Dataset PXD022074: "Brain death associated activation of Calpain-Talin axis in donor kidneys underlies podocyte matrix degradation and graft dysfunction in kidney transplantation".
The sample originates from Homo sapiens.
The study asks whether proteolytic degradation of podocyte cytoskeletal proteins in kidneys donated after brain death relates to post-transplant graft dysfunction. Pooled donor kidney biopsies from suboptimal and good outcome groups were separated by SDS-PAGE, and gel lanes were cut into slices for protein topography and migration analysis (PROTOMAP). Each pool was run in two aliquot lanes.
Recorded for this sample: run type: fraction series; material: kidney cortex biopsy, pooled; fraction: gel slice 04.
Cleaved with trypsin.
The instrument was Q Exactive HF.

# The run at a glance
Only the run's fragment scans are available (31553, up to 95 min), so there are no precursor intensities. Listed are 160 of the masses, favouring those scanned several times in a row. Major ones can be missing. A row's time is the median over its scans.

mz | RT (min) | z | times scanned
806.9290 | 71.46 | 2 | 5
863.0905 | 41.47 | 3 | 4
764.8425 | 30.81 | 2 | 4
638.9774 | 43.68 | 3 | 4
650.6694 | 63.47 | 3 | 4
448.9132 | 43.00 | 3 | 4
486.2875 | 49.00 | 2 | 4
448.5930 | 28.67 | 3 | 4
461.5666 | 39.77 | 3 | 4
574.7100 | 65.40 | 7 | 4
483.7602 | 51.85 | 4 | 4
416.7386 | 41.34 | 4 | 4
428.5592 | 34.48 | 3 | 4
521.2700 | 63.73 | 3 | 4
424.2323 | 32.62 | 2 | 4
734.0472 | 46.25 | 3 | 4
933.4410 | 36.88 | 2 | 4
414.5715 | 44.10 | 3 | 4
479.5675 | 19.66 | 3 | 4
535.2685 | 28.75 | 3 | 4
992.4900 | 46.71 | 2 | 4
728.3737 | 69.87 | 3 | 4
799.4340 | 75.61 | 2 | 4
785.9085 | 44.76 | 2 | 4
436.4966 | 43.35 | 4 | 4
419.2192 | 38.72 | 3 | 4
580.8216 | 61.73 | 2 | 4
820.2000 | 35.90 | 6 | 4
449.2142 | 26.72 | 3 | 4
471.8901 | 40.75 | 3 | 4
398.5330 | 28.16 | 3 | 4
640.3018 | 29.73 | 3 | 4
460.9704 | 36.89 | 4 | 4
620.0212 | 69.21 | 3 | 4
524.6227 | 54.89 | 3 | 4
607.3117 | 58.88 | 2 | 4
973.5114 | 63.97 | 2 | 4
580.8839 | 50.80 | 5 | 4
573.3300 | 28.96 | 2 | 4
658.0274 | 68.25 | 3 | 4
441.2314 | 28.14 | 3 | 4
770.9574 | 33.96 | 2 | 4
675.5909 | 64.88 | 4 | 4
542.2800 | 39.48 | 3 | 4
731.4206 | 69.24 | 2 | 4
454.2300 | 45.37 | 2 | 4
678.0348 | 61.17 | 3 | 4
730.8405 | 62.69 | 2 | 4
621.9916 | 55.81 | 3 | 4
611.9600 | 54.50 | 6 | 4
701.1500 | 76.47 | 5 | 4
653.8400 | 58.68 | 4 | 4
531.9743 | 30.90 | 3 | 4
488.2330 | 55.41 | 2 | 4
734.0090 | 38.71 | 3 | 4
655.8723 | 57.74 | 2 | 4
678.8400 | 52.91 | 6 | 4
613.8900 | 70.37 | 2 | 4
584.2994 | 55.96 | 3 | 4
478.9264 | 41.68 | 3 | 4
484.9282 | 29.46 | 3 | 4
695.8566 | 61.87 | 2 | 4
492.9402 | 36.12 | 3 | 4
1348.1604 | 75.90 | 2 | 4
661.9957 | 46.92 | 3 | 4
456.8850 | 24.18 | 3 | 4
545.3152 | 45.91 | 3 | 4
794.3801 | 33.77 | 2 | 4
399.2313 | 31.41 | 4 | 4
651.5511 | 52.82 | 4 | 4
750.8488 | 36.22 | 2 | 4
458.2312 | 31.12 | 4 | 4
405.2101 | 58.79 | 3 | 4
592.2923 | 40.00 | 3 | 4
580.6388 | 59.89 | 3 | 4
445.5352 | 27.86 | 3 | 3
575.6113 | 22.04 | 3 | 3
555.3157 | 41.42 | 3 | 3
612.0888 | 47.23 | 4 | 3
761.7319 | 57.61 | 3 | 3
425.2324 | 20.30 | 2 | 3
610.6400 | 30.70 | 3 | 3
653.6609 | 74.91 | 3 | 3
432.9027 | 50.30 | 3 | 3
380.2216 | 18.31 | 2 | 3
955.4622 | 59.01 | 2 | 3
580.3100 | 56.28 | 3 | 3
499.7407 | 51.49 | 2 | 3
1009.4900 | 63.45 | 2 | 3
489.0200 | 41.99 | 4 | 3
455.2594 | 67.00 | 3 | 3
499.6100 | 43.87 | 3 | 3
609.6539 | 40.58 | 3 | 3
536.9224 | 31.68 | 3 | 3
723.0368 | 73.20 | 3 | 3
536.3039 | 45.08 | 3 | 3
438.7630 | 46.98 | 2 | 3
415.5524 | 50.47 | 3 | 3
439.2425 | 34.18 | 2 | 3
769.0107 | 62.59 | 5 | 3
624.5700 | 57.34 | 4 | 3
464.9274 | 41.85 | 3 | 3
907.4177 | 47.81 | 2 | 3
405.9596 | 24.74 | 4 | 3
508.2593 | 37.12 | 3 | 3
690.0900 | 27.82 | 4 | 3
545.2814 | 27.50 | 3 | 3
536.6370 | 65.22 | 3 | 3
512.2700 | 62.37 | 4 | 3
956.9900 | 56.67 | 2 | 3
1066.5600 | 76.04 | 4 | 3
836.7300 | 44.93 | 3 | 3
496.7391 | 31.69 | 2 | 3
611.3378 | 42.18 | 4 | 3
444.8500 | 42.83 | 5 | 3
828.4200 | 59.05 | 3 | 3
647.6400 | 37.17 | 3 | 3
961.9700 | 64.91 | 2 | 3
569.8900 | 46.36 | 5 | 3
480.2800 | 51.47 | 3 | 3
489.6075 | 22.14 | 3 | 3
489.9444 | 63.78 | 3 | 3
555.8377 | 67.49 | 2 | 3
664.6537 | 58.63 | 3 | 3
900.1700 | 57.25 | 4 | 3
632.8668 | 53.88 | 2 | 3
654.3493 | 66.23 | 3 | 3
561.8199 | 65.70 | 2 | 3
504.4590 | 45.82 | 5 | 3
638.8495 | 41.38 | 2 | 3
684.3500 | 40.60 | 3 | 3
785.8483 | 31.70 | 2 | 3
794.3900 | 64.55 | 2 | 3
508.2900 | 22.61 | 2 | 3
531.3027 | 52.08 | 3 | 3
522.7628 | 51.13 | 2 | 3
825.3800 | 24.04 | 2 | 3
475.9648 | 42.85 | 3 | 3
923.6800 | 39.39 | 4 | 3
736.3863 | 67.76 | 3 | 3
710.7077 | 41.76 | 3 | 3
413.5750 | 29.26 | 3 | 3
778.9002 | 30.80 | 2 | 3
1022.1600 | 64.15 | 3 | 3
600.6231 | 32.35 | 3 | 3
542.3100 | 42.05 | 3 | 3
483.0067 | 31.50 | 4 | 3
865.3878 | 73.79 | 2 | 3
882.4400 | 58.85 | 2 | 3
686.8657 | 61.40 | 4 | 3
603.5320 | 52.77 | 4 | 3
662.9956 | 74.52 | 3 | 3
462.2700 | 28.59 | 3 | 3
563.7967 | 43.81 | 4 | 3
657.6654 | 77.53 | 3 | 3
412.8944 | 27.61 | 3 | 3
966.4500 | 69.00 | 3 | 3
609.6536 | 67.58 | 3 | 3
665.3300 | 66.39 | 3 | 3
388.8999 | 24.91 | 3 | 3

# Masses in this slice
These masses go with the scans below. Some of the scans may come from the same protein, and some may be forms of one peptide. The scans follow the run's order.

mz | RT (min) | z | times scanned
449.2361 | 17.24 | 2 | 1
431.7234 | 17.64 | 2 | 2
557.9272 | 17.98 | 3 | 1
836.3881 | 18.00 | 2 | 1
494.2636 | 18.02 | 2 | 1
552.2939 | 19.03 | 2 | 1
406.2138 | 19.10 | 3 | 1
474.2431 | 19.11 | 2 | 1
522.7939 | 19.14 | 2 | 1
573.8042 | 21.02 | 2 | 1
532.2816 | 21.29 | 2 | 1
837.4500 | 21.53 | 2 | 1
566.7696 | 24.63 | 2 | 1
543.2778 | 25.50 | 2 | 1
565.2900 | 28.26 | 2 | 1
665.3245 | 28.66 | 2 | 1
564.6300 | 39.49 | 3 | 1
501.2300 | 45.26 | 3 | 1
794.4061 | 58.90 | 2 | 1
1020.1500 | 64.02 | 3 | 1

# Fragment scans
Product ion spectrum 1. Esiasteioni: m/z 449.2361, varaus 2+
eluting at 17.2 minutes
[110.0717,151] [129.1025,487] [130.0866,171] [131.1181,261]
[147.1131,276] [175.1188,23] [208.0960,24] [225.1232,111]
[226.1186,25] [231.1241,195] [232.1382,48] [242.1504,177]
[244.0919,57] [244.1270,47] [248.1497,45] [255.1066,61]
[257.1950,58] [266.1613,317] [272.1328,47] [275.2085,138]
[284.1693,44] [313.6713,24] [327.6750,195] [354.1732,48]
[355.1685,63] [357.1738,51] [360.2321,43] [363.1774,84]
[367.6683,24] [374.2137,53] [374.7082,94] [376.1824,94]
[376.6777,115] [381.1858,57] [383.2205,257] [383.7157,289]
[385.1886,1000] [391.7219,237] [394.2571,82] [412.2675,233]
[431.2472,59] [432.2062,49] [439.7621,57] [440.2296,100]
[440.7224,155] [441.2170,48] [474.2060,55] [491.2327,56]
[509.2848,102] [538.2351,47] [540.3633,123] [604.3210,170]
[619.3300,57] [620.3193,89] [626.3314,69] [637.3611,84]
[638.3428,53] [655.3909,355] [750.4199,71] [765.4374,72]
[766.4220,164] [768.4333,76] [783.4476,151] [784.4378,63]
Ion assignments:
110.0717 H immonium
129.1025 y1-H2O+
130.0866 y1-NH3+
147.1131 y1+
255.1066 b2-NH3+
272.1328 b2+
313.6713 y5++
360.2321 y3+
367.6683 b6-NH3++
376.1824 b6++
391.7219 y6++
440.2296 precursor-H2O++
440.7224 precursor-NH3++
538.2351 b4+
626.3314 y5+
Putative peptide: DRHEGRK (favoured)
From: Nuclear mitotic apparatus protein 1 (NUMA1, Q14980), if the peptide is right
Likely co-fragmented peptide: IQDKHKK (2+, m/z 448.77): b2+ 242.1504, y2+ 275.2085, b3+ 357.1738, y3+ 412.2675, y4+ 540.3633, y5+ 655.3909, b6+ 750.4199, y6+ 783.4476

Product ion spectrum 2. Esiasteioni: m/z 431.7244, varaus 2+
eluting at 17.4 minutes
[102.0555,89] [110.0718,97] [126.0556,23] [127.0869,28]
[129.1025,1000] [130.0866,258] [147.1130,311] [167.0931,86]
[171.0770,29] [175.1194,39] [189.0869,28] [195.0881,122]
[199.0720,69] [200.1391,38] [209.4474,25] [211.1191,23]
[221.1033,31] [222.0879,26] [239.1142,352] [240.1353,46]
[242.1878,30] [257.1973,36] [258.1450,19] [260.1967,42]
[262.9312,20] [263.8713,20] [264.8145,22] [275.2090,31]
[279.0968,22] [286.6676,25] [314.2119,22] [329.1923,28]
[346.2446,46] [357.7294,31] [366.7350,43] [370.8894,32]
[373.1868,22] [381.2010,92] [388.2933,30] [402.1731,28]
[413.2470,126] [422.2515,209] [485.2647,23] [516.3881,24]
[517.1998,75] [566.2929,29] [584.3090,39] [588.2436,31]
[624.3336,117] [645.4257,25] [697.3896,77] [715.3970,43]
Ion assignments:
110.0718 H immonium
129.1025 y1-H2O+
130.0866 y1-NH3+
147.1130 y1+
211.1191 a2+
221.1033 b2-H2O+
239.1142 b2+
257.1973 y2-H2O+
275.2090 y2+
346.2446 y3+
381.2010 y6++
402.1731 b3+
517.1998 b4+
588.2436 b5+
624.3336 y5+
Putative peptide: THYDAKK (secure)
From: Nuclear mitotic apparatus protein 1 (NUMA1, Q14980) (or a close relative)

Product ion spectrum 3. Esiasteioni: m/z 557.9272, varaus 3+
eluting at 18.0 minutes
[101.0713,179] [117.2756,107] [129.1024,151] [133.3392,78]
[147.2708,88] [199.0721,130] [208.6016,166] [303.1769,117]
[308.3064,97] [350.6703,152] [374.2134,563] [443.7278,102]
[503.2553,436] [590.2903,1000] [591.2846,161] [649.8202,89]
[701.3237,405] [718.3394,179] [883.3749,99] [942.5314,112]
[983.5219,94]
Ion assignments:
101.0713 Q immonium
303.1769 y3+
350.6703 y7-H2O++
374.2134 y4+
503.2553 y5+
590.2903 y6+
701.3237 y7-NH3+
718.3394 y7+
883.3749 b9+
Putative peptide: EKEHASGSGAQSEAAGR (probable)
From: Nuclear mitotic apparatus protein 1 (NUMA1, Q14980)

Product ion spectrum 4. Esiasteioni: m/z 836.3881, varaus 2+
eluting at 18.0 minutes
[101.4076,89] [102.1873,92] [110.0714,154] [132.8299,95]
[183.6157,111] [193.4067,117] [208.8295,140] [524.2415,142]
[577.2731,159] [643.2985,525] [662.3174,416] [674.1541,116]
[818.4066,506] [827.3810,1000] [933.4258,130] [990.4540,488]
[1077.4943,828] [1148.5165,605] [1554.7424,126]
Ion assignments:
110.0714 H immonium
524.2415 b4+
577.2731 b5-H2O+
643.2985 y14++
827.3810 precursor-H2O++
933.4258 y10+
990.4540 y11+
1077.4943 y12+
1148.5165 y13+
Putative peptide: EKEHASGSGAQSEAAGR (probable)
From: Nuclear mitotic apparatus protein 1 (NUMA1, Q14980)

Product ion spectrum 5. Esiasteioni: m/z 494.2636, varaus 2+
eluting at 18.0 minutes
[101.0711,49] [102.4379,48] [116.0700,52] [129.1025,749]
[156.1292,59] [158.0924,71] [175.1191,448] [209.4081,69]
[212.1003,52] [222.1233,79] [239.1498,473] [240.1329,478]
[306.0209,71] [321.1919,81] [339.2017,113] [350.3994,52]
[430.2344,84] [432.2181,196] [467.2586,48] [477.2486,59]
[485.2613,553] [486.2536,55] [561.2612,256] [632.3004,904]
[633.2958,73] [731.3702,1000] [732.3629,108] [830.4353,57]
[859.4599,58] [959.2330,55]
Ion assignments:
101.0711 a1+
158.0924 y1-NH3+
175.1191 y1+
239.1498 b2-H2O+
240.1329 b2-NH3+
339.2017 b3-NH3+
430.2344 y7++
432.2181 y3+
485.2613 precursor-H2O++
561.2612 y4+
632.3004 y5+
731.3702 y6+
859.4599 y7+
Putative peptide: QKVAEQER (secure)
From: Nuclear mitotic apparatus protein 1 (NUMA1, Q14980)

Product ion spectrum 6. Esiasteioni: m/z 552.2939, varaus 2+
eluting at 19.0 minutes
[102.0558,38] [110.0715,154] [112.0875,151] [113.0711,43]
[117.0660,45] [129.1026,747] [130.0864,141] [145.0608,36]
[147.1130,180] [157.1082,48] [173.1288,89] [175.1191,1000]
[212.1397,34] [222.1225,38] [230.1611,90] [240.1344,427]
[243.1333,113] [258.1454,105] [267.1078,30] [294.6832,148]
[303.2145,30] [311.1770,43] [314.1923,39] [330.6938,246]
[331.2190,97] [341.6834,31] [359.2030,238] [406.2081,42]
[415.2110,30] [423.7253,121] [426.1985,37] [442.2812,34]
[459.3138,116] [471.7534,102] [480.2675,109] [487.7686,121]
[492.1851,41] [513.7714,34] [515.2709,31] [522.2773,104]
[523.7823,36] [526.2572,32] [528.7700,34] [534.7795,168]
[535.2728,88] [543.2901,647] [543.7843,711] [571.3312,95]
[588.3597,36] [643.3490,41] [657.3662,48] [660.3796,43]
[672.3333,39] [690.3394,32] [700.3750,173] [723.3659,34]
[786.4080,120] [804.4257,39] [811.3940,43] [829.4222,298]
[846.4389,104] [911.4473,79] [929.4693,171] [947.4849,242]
Ion assignments:
102.0558 E immonium
112.0875 R-NH3 immonium
117.0660 a2+
145.0608 b2+
157.1082 y1-H2O+
175.1191 y1+
240.1344 b3-H2O+
243.1333 internal-LE
258.1454 b3+
294.6832 y4++
314.1923 y2-NH3+
331.2190 y2+
359.2030 y5++
415.2110 y6-NH3++
423.7253 y6++
459.3138 y3+
471.7534 y7-NH3++
480.2675 y7++
515.2709 y8-NH3++
523.7823 y8++
543.2901 precursor-H2O++
543.7843 precursor-NH3++
571.3312 y4-NH3+
588.3597 y4+
700.3750 y5-NH3+
829.4222 y6-NH3+
846.4389 y6+
929.4693 b8+
Putative peptide: GSLEEEKRR (secure)
From: Nuclear mitotic apparatus protein 1 (NUMA1, Q14980)

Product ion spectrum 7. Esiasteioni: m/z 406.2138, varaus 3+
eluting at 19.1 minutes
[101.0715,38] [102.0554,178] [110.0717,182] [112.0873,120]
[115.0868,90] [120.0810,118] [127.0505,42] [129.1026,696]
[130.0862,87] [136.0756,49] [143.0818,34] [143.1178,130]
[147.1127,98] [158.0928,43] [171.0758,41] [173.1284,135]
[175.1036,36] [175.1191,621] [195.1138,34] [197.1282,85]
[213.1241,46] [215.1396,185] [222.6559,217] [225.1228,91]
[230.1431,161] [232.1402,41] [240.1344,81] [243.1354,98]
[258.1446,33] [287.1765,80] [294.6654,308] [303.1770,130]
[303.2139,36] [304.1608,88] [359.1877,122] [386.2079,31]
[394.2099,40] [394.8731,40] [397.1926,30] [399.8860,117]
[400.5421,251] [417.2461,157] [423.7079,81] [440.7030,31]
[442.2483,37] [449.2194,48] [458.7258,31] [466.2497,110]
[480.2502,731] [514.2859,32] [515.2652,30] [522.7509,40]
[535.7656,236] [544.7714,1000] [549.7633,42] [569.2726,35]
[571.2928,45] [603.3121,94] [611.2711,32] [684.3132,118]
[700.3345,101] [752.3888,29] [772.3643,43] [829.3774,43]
Ion assignments:
102.0554 E immonium
112.0873 R-NH3 immonium
158.0928 y1-NH3+
175.1191 y1+
215.1396 internal-EL-CO
225.1228 internal-EL-H2O
230.1431 y4++
232.1402 y2+
240.1344 b2-H2O+
243.1354 internal-EL
258.1446 b2+
294.6654 y5++
303.1770 y3+
359.1877 y6++
400.5421 precursor-NH3+++
423.7079 y7++
442.2483 y4-NH3+
449.2194 b7-NH3++
480.2502 y8++
535.7656 y9-H2O++
544.7714 y9++
571.2928 y5-NH3+
700.3345 y6-NH3+
829.3774 y7-NH3+
Putative peptide: KELEEERAGR (secure)
From: Nuclear mitotic apparatus protein 1 (NUMA1, Q14980)

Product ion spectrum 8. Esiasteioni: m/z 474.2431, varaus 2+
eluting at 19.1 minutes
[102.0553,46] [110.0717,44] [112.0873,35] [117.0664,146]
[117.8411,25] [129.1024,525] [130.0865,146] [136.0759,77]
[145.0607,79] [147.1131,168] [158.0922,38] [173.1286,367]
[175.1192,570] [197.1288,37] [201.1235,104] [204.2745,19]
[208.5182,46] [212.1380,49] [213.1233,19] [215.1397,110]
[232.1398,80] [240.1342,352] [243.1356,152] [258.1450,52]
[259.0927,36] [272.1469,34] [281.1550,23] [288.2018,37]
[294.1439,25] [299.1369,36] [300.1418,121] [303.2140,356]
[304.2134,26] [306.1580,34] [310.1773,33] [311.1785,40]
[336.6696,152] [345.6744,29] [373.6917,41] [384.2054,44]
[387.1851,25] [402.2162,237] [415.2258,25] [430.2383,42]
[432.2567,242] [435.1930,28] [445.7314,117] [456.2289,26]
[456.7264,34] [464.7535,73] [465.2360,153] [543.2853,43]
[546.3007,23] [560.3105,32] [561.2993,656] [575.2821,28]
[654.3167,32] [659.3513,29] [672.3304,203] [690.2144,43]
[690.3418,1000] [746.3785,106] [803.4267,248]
Relative to scan 6, this peptide measures about 156.10 Da lighter. The peaks in common include that scan's b2+, b3+ and y1+. Shifted by that mass, divided by the ion's charge: that scan's y3+ to 303.2140 (y2+ here), y4+ to 432.2567 (y3+ here), y5++ to 281.1550 (y4++ here), y6+ to 690.3418 (y5+ here), y6++ to 345.6744 (y5++ here).
Ion assignments:
102.0553 E immonium
112.0873 R-NH3 immonium
117.0664 a2+
145.0607 b2+
158.0922 y1-NH3+
173.1286 internal-SL-CO
175.1192 y1+
201.1235 internal-SL
215.1397 internal-LE-CO
240.1342 b3-H2O+
243.1356 internal-LE
258.1450 b3+
259.0927 internal-EE
272.1469 y4-H2O++
281.1550 y4++
303.2140 y2+
336.6696 y5-H2O++
345.6744 y5++
387.1851 b4+
402.2162 y6++
415.2258 y3-NH3+
432.2567 y3+
445.7314 y7++
465.2360 precursor-H2O++
543.2853 y4-H2O+
561.2993 y4+
672.3304 y5-H2O+
690.3418 y5+
803.4267 y6+
Putative peptide: GSLEEEKR (secure)
From: Nuclear mitotic apparatus protein 1 (NUMA1, Q14980)

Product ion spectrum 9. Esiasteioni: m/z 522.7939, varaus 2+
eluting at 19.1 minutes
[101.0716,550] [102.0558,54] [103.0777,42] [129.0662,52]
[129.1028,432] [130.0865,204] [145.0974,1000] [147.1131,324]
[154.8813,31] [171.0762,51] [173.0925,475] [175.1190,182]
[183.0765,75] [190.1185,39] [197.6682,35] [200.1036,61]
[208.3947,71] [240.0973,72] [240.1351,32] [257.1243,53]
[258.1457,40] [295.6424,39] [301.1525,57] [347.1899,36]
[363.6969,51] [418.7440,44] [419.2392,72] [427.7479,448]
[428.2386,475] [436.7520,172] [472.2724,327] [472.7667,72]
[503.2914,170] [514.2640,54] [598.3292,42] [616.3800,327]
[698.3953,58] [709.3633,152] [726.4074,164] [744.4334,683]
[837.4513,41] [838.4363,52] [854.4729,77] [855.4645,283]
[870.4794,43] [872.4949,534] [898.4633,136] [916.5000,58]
Ion assignments:
101.0716 Q immonium
102.0558 E immonium
129.1028 y1-H2O+
130.0865 y1-NH3+
145.0974 a2+
147.1131 y1+
173.0925 b2+
200.1036 internal-AQ
257.1243 internal-QQ
258.1457 y2-H2O+
301.1525 b3+
347.1899 y3+
427.7479 y7-H2O++
428.2386 y7-NH3++
436.7520 y7++
472.2724 y8++
503.2914 y4+
616.3800 y5+
698.3953 b6+
744.4334 y6+
854.4729 y7-H2O+
855.4645 y7-NH3+
870.4794 a8+
872.4949 y7+
898.4633 b8+
Putative peptide: TAQQLRAEK (secure)
From: Nuclear mitotic apparatus protein 1 (NUMA1, Q14980)

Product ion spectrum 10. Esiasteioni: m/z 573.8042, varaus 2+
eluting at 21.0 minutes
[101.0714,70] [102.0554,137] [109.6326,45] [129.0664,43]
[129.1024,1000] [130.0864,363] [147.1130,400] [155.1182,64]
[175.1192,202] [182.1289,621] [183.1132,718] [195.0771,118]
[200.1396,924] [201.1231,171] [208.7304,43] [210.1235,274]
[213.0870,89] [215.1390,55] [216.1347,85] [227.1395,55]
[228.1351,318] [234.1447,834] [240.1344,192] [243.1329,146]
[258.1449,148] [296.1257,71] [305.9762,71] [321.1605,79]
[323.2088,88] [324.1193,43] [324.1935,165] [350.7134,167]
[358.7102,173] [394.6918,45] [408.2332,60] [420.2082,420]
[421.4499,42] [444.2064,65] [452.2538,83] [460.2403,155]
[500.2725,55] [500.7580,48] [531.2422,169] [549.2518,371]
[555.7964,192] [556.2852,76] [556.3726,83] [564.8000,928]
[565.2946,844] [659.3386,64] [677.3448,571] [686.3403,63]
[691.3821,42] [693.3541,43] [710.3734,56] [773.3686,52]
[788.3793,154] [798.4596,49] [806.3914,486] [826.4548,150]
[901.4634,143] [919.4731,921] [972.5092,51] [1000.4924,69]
Ion assignments:
101.0714 a1+
102.0554 E immonium
129.1024 y1-H2O+
130.0864 y1-NH3+
147.1130 y1+
200.1396 a2+
210.1235 b2-H2O+
215.1390 internal-LE-CO
216.1347 y2-H2O+
228.1351 b2+
234.1447 y2+
240.1344 internal-EK-H2O
243.1329 internal-LE
258.1449 internal-EK
323.2088 b3-H2O+
324.1935 b3-NH3+
394.6918 y7-H2O++
420.2082 y4+
444.2064 internal-EKEG
452.2538 b4-H2O+
460.2403 y8++
500.2725 internal-LEKE
500.7580 b9++
531.2422 y5-H2O+
549.2518 y5+
564.8000 precursor-H2O++
565.2946 precursor-NH3++
659.3386 y6-H2O+
677.3448 y6+
710.3734 b6-NH3+
788.3793 y7-H2O+
806.3914 y7+
901.4634 y8-H2O+
919.4731 y8+
1000.4924 b9+
Putative peptide: QVLEKEGESK (secure)
From: Nuclear mitotic apparatus protein 1 (NUMA1, Q14980)

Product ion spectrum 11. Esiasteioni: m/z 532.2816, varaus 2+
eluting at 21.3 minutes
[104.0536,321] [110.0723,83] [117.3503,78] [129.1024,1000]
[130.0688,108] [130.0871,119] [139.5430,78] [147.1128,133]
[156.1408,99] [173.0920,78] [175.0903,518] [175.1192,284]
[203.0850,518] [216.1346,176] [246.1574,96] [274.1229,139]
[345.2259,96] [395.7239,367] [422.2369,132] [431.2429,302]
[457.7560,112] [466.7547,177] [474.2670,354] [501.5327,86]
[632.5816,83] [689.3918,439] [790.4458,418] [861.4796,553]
Ion assignments:
104.0536 M immonium
173.0920 internal-AT
175.0903 a2+
175.1192 y1+
203.0850 b2+
216.1346 internal-SK
246.1574 y2+
274.1229 b3+
345.2259 y3+
395.7239 y7++
422.2369 y8-H2O++
431.2429 y8++
457.7560 y9-H2O++
466.7547 y9++
474.2670 y4+
689.3918 y6+
790.4458 y7+
861.4796 y8+
Putative peptide: MAATSKEVAR (secure)
From: Nuclear mitotic apparatus protein 1 (NUMA1, Q14980)

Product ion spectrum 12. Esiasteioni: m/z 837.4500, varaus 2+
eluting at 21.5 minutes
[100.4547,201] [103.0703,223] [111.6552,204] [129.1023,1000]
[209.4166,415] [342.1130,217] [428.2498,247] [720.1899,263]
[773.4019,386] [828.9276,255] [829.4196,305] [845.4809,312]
Ion assignments:
129.1023 y1-H2O+
428.2498 b4+
773.4019 y14++
828.9276 precursor-NH3++
829.4196 b8+
845.4809 y7+
Putative peptide: KLADSDQASKVQQQK (uncertain)
From: Nuclear mitotic apparatus protein 1 (NUMA1, Q14980), if the peptide is right

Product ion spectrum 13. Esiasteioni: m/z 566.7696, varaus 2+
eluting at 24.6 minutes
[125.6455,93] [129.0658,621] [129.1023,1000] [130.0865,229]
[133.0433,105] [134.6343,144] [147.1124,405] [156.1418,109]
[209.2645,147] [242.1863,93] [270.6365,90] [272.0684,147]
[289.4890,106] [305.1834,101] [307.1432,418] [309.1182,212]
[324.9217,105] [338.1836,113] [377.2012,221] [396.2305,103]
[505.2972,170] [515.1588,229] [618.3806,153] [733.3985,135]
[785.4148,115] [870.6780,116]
Ion assignments:
129.1023 y1-H2O+
130.0865 y1-NH3+
133.0433 C(cam) immonium
147.1124 y1+
272.0684 b2+
377.2012 y3+
505.2972 y4+
515.1588 b4+
618.3806 y5+
733.3985 y6+
Putative peptide: [-17.0265]-QC[+57.0215]QDLKTEK (secure)
From: Nuclear mitotic apparatus protein 1 (NUMA1, Q14980)

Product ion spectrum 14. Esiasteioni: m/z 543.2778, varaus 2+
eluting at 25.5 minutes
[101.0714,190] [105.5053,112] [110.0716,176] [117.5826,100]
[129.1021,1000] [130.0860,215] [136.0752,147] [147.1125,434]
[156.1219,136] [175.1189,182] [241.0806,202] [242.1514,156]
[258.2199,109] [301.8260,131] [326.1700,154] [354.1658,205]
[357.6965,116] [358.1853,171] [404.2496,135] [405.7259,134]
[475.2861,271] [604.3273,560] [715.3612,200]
Ion assignments:
101.0714 Q immonium
129.1021 y1-H2O+
130.0860 y1-NH3+
147.1125 y1+
241.0806 b2+
242.1514 internal-LQ
326.1700 a3+
354.1658 b3+
358.1853 y6-NH3++
404.2496 y3+
475.2861 y4+
604.3273 y5+
715.3612 y6-NH3+
Putative peptide: [-17.0265]-QELQEAKEK (secure)
From: Nuclear mitotic apparatus protein 1 (NUMA1, Q14980)

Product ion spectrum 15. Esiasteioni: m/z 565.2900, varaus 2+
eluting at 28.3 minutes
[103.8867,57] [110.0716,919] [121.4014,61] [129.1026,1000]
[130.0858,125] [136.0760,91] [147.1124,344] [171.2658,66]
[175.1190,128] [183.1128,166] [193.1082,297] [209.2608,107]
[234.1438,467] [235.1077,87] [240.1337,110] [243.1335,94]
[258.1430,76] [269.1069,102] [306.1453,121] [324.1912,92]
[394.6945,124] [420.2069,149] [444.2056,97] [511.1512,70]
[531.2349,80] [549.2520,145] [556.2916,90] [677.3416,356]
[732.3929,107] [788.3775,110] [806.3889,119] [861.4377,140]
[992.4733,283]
Compared with scan 10, this peptide measures about 17.03 Da lighter. Recurring here: scan 10's y1+, y2+, y4+, y5+, y6+ and y7+.
Ion assignments:
129.1026 y1-H2O+
130.0858 y1-NH3+
147.1124 y1+
183.1128 a2+
234.1438 y2+
324.1912 b3+
394.6945 y7-H2O++
420.2069 y4+
444.2056 internal-EKEG
531.2349 y5-H2O+
549.2520 y5+
677.3416 y6+
788.3775 y7-H2O+
806.3889 y7+
Putative peptide: [-17.0265]-QVLEKEGESK (secure)
From: Nuclear mitotic apparatus protein 1 (NUMA1, Q14980)

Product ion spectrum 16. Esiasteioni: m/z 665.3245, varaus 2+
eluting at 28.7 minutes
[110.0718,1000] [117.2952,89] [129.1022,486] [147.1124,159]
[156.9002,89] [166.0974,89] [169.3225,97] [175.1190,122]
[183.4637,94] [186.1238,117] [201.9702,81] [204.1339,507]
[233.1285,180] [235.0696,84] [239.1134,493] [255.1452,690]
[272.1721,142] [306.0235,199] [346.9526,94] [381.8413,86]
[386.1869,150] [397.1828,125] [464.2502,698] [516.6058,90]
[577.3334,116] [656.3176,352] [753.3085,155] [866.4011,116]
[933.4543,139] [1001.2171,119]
Ion assignments:
110.0718 H immonium
129.1022 y1-H2O+
147.1124 y1+
186.1238 y2-H2O+
204.1339 y2+
239.1134 b2+
397.1828 b4+
464.2502 y4+
577.3334 y5+
656.3176 precursor-H2O++
753.3085 b8+
866.4011 b9+
Putative peptide: HTGTPSGDIPYGK (secure)
From: Complement receptor type 1 (CR1, P17927)

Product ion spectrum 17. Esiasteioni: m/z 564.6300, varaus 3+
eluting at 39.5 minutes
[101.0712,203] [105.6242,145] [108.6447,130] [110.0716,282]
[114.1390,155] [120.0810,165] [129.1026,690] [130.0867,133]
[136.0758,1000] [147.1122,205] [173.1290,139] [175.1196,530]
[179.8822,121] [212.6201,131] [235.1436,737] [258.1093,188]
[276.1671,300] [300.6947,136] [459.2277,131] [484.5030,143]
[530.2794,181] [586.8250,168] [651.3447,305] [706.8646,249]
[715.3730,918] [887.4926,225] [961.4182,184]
Ion assignments:
101.0712 Q immonium
136.0758 Y immonium
175.1196 y1+
235.1436 a2+
258.1093 internal-QE
276.1671 y2+
530.2794 y10++
586.8250 y11++
651.3447 y12++
706.8646 y13-NH3++
715.3730 y13++
Putative peptide: YVQELAAVRADAETR (probable)
From: Nuclear mitotic apparatus protein 1 (NUMA1, Q14980)

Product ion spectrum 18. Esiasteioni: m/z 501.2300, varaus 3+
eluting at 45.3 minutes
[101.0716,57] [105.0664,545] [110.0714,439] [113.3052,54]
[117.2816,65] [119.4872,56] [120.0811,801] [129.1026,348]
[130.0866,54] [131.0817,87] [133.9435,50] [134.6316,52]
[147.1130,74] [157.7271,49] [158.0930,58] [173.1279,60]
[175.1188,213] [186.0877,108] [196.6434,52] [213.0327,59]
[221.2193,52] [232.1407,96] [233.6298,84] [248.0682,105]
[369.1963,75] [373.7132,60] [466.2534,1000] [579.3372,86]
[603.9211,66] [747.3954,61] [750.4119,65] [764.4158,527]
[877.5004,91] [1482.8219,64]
Ion assignments:
101.0716 Q immonium
110.0714 H immonium
120.0811 F immonium
158.0930 y1-NH3+
175.1188 y1+
186.0877 internal-GQ
232.1407 y2+
233.6298 y4++
248.0682 b2+
369.1963 y3+
466.2534 y4+
579.3372 y5+
747.3954 y7-NH3+
764.4158 y7+
877.5004 y8+
Putative peptide: SC[+57.0215]DDFLGQLPHGR (probable)
From: Complement receptor type 1 (CR1, P17927)

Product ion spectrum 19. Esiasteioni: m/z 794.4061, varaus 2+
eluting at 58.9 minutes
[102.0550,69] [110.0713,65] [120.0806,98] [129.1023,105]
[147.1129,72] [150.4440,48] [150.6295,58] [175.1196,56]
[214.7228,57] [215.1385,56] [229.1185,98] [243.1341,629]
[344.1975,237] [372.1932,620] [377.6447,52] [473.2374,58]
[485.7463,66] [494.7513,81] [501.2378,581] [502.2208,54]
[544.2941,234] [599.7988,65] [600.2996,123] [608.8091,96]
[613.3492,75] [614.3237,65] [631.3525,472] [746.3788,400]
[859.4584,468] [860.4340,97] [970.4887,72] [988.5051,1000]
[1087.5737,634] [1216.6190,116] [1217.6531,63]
Ion assignments:
102.0550 E immonium
120.0806 F immonium
129.1023 y1-H2O+
147.1129 y1+
215.1385 internal-LE-CO
229.1185 internal-EV
243.1341 internal-LE
344.1975 a3+
372.1932 b3+
473.2374 a4+
485.7463 y8-H2O++
494.7513 y8++
501.2378 b4+
544.2941 y9++
599.7988 y10-H2O++
600.2996 b5+
608.8091 y10++
613.3492 y5-H2O+
614.3237 y5-NH3+
631.3525 y5+
746.3788 y6+
859.4584 y7+
970.4887 y8-H2O+
988.5051 y8+
1087.5737 y9+
1216.6190 y10+
Putative peptide: [-17.0265]-QFLEVELDQAREK (secure)
From: Nuclear mitotic apparatus protein 1 (NUMA1, Q14980)

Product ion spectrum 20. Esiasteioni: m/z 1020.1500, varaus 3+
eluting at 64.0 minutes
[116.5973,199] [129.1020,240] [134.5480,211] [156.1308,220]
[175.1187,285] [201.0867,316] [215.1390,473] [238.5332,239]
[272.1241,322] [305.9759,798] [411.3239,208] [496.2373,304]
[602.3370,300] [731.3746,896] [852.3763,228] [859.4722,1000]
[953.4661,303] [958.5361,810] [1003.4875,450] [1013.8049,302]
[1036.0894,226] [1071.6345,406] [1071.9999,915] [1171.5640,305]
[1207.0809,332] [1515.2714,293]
Ion assignments:
175.1187 y1+
201.0867 internal-AE
215.1390 a2+
272.1241 internal-AEA
496.2373 b5-H2O+
602.3370 y5+
731.3746 y6+
859.4722 y7+
958.5361 y8+
1003.4875 y17++
1013.8049 precursor-H2O+++
1071.6345 y9+
1071.9999 y18++
1171.5640 y20++
1207.0809 y21++
Putative peptide: ELAEAMAAQHTAESEC[+57.0215]EQLVKEVAAWR picked at isotope +1 (probable)
From: Nuclear mitotic apparatus protein 1 (NUMA1, Q14980)

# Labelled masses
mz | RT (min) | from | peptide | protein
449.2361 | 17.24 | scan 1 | DRHEGRK (uncertain) | NUMA1, if the peptide is right
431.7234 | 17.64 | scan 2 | THYDAKK | NUMA1 (or a close relative)
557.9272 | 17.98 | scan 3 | EKEHASGSGAQSEAAGR | NUMA1
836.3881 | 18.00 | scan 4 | EKEHASGSGAQSEAAGR | NUMA1
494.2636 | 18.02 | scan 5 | QKVAEQER | NUMA1
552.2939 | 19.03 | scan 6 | GSLEEEKRR | NUMA1
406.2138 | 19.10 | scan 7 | KELEEERAGR | NUMA1
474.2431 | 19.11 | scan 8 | GSLEEEKR | NUMA1
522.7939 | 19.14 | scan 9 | TAQQLRAEK | NUMA1
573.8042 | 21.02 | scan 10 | QVLEKEGESK | NUMA1
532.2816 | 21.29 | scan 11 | MAATSKEVAR | NUMA1
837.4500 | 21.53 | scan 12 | KLADSDQASKVQQQK (uncertain) | NUMA1, if the peptide is right
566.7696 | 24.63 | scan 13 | [-17.0265]-QC[+57.0215]QDLKTEK | NUMA1
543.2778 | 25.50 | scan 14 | [-17.0265]-QELQEAKEK | NUMA1
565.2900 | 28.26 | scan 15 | [-17.0265]-QVLEKEGESK | NUMA1
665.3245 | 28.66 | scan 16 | HTGTPSGDIPYGK | CR1
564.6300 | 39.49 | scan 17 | YVQELAAVRADAETR | NUMA1
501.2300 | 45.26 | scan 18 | SC[+57.0215]DDFLGQLPHGR | CR1
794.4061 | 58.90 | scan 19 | [-17.0265]-QFLEVELDQAREK | NUMA1
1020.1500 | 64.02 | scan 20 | ELAEAMAAQHTAESEC[+57.0215]EQLVKEVAAWR picked at isotope +1 | NUMA1

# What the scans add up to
- Scans 2, 3, 4, 5, 6, 7, 8, 9, 10, 11, 13, 14, 15, 17, 19 and 20: 14 peptides of Nuclear mitotic apparatus protein 1 (NUMA1, Q14980). These scans cover residues 298-306, 716-724, 755-764, 788-814, 847-855, 909-918, 1098-1114, 1240-1249, 1414-1430, 1463-1490 and 1619-1625 of its 2115 residues. 1 of the peptides could also come from a close relative. Scans 1 and 12 may belong here too.
- Scans 16 and 18: 2 peptides of Complement receptor type 1 (CR1, P17927). These scans cover residues 1257-1269 and 1332-1344 of its 2039 residues.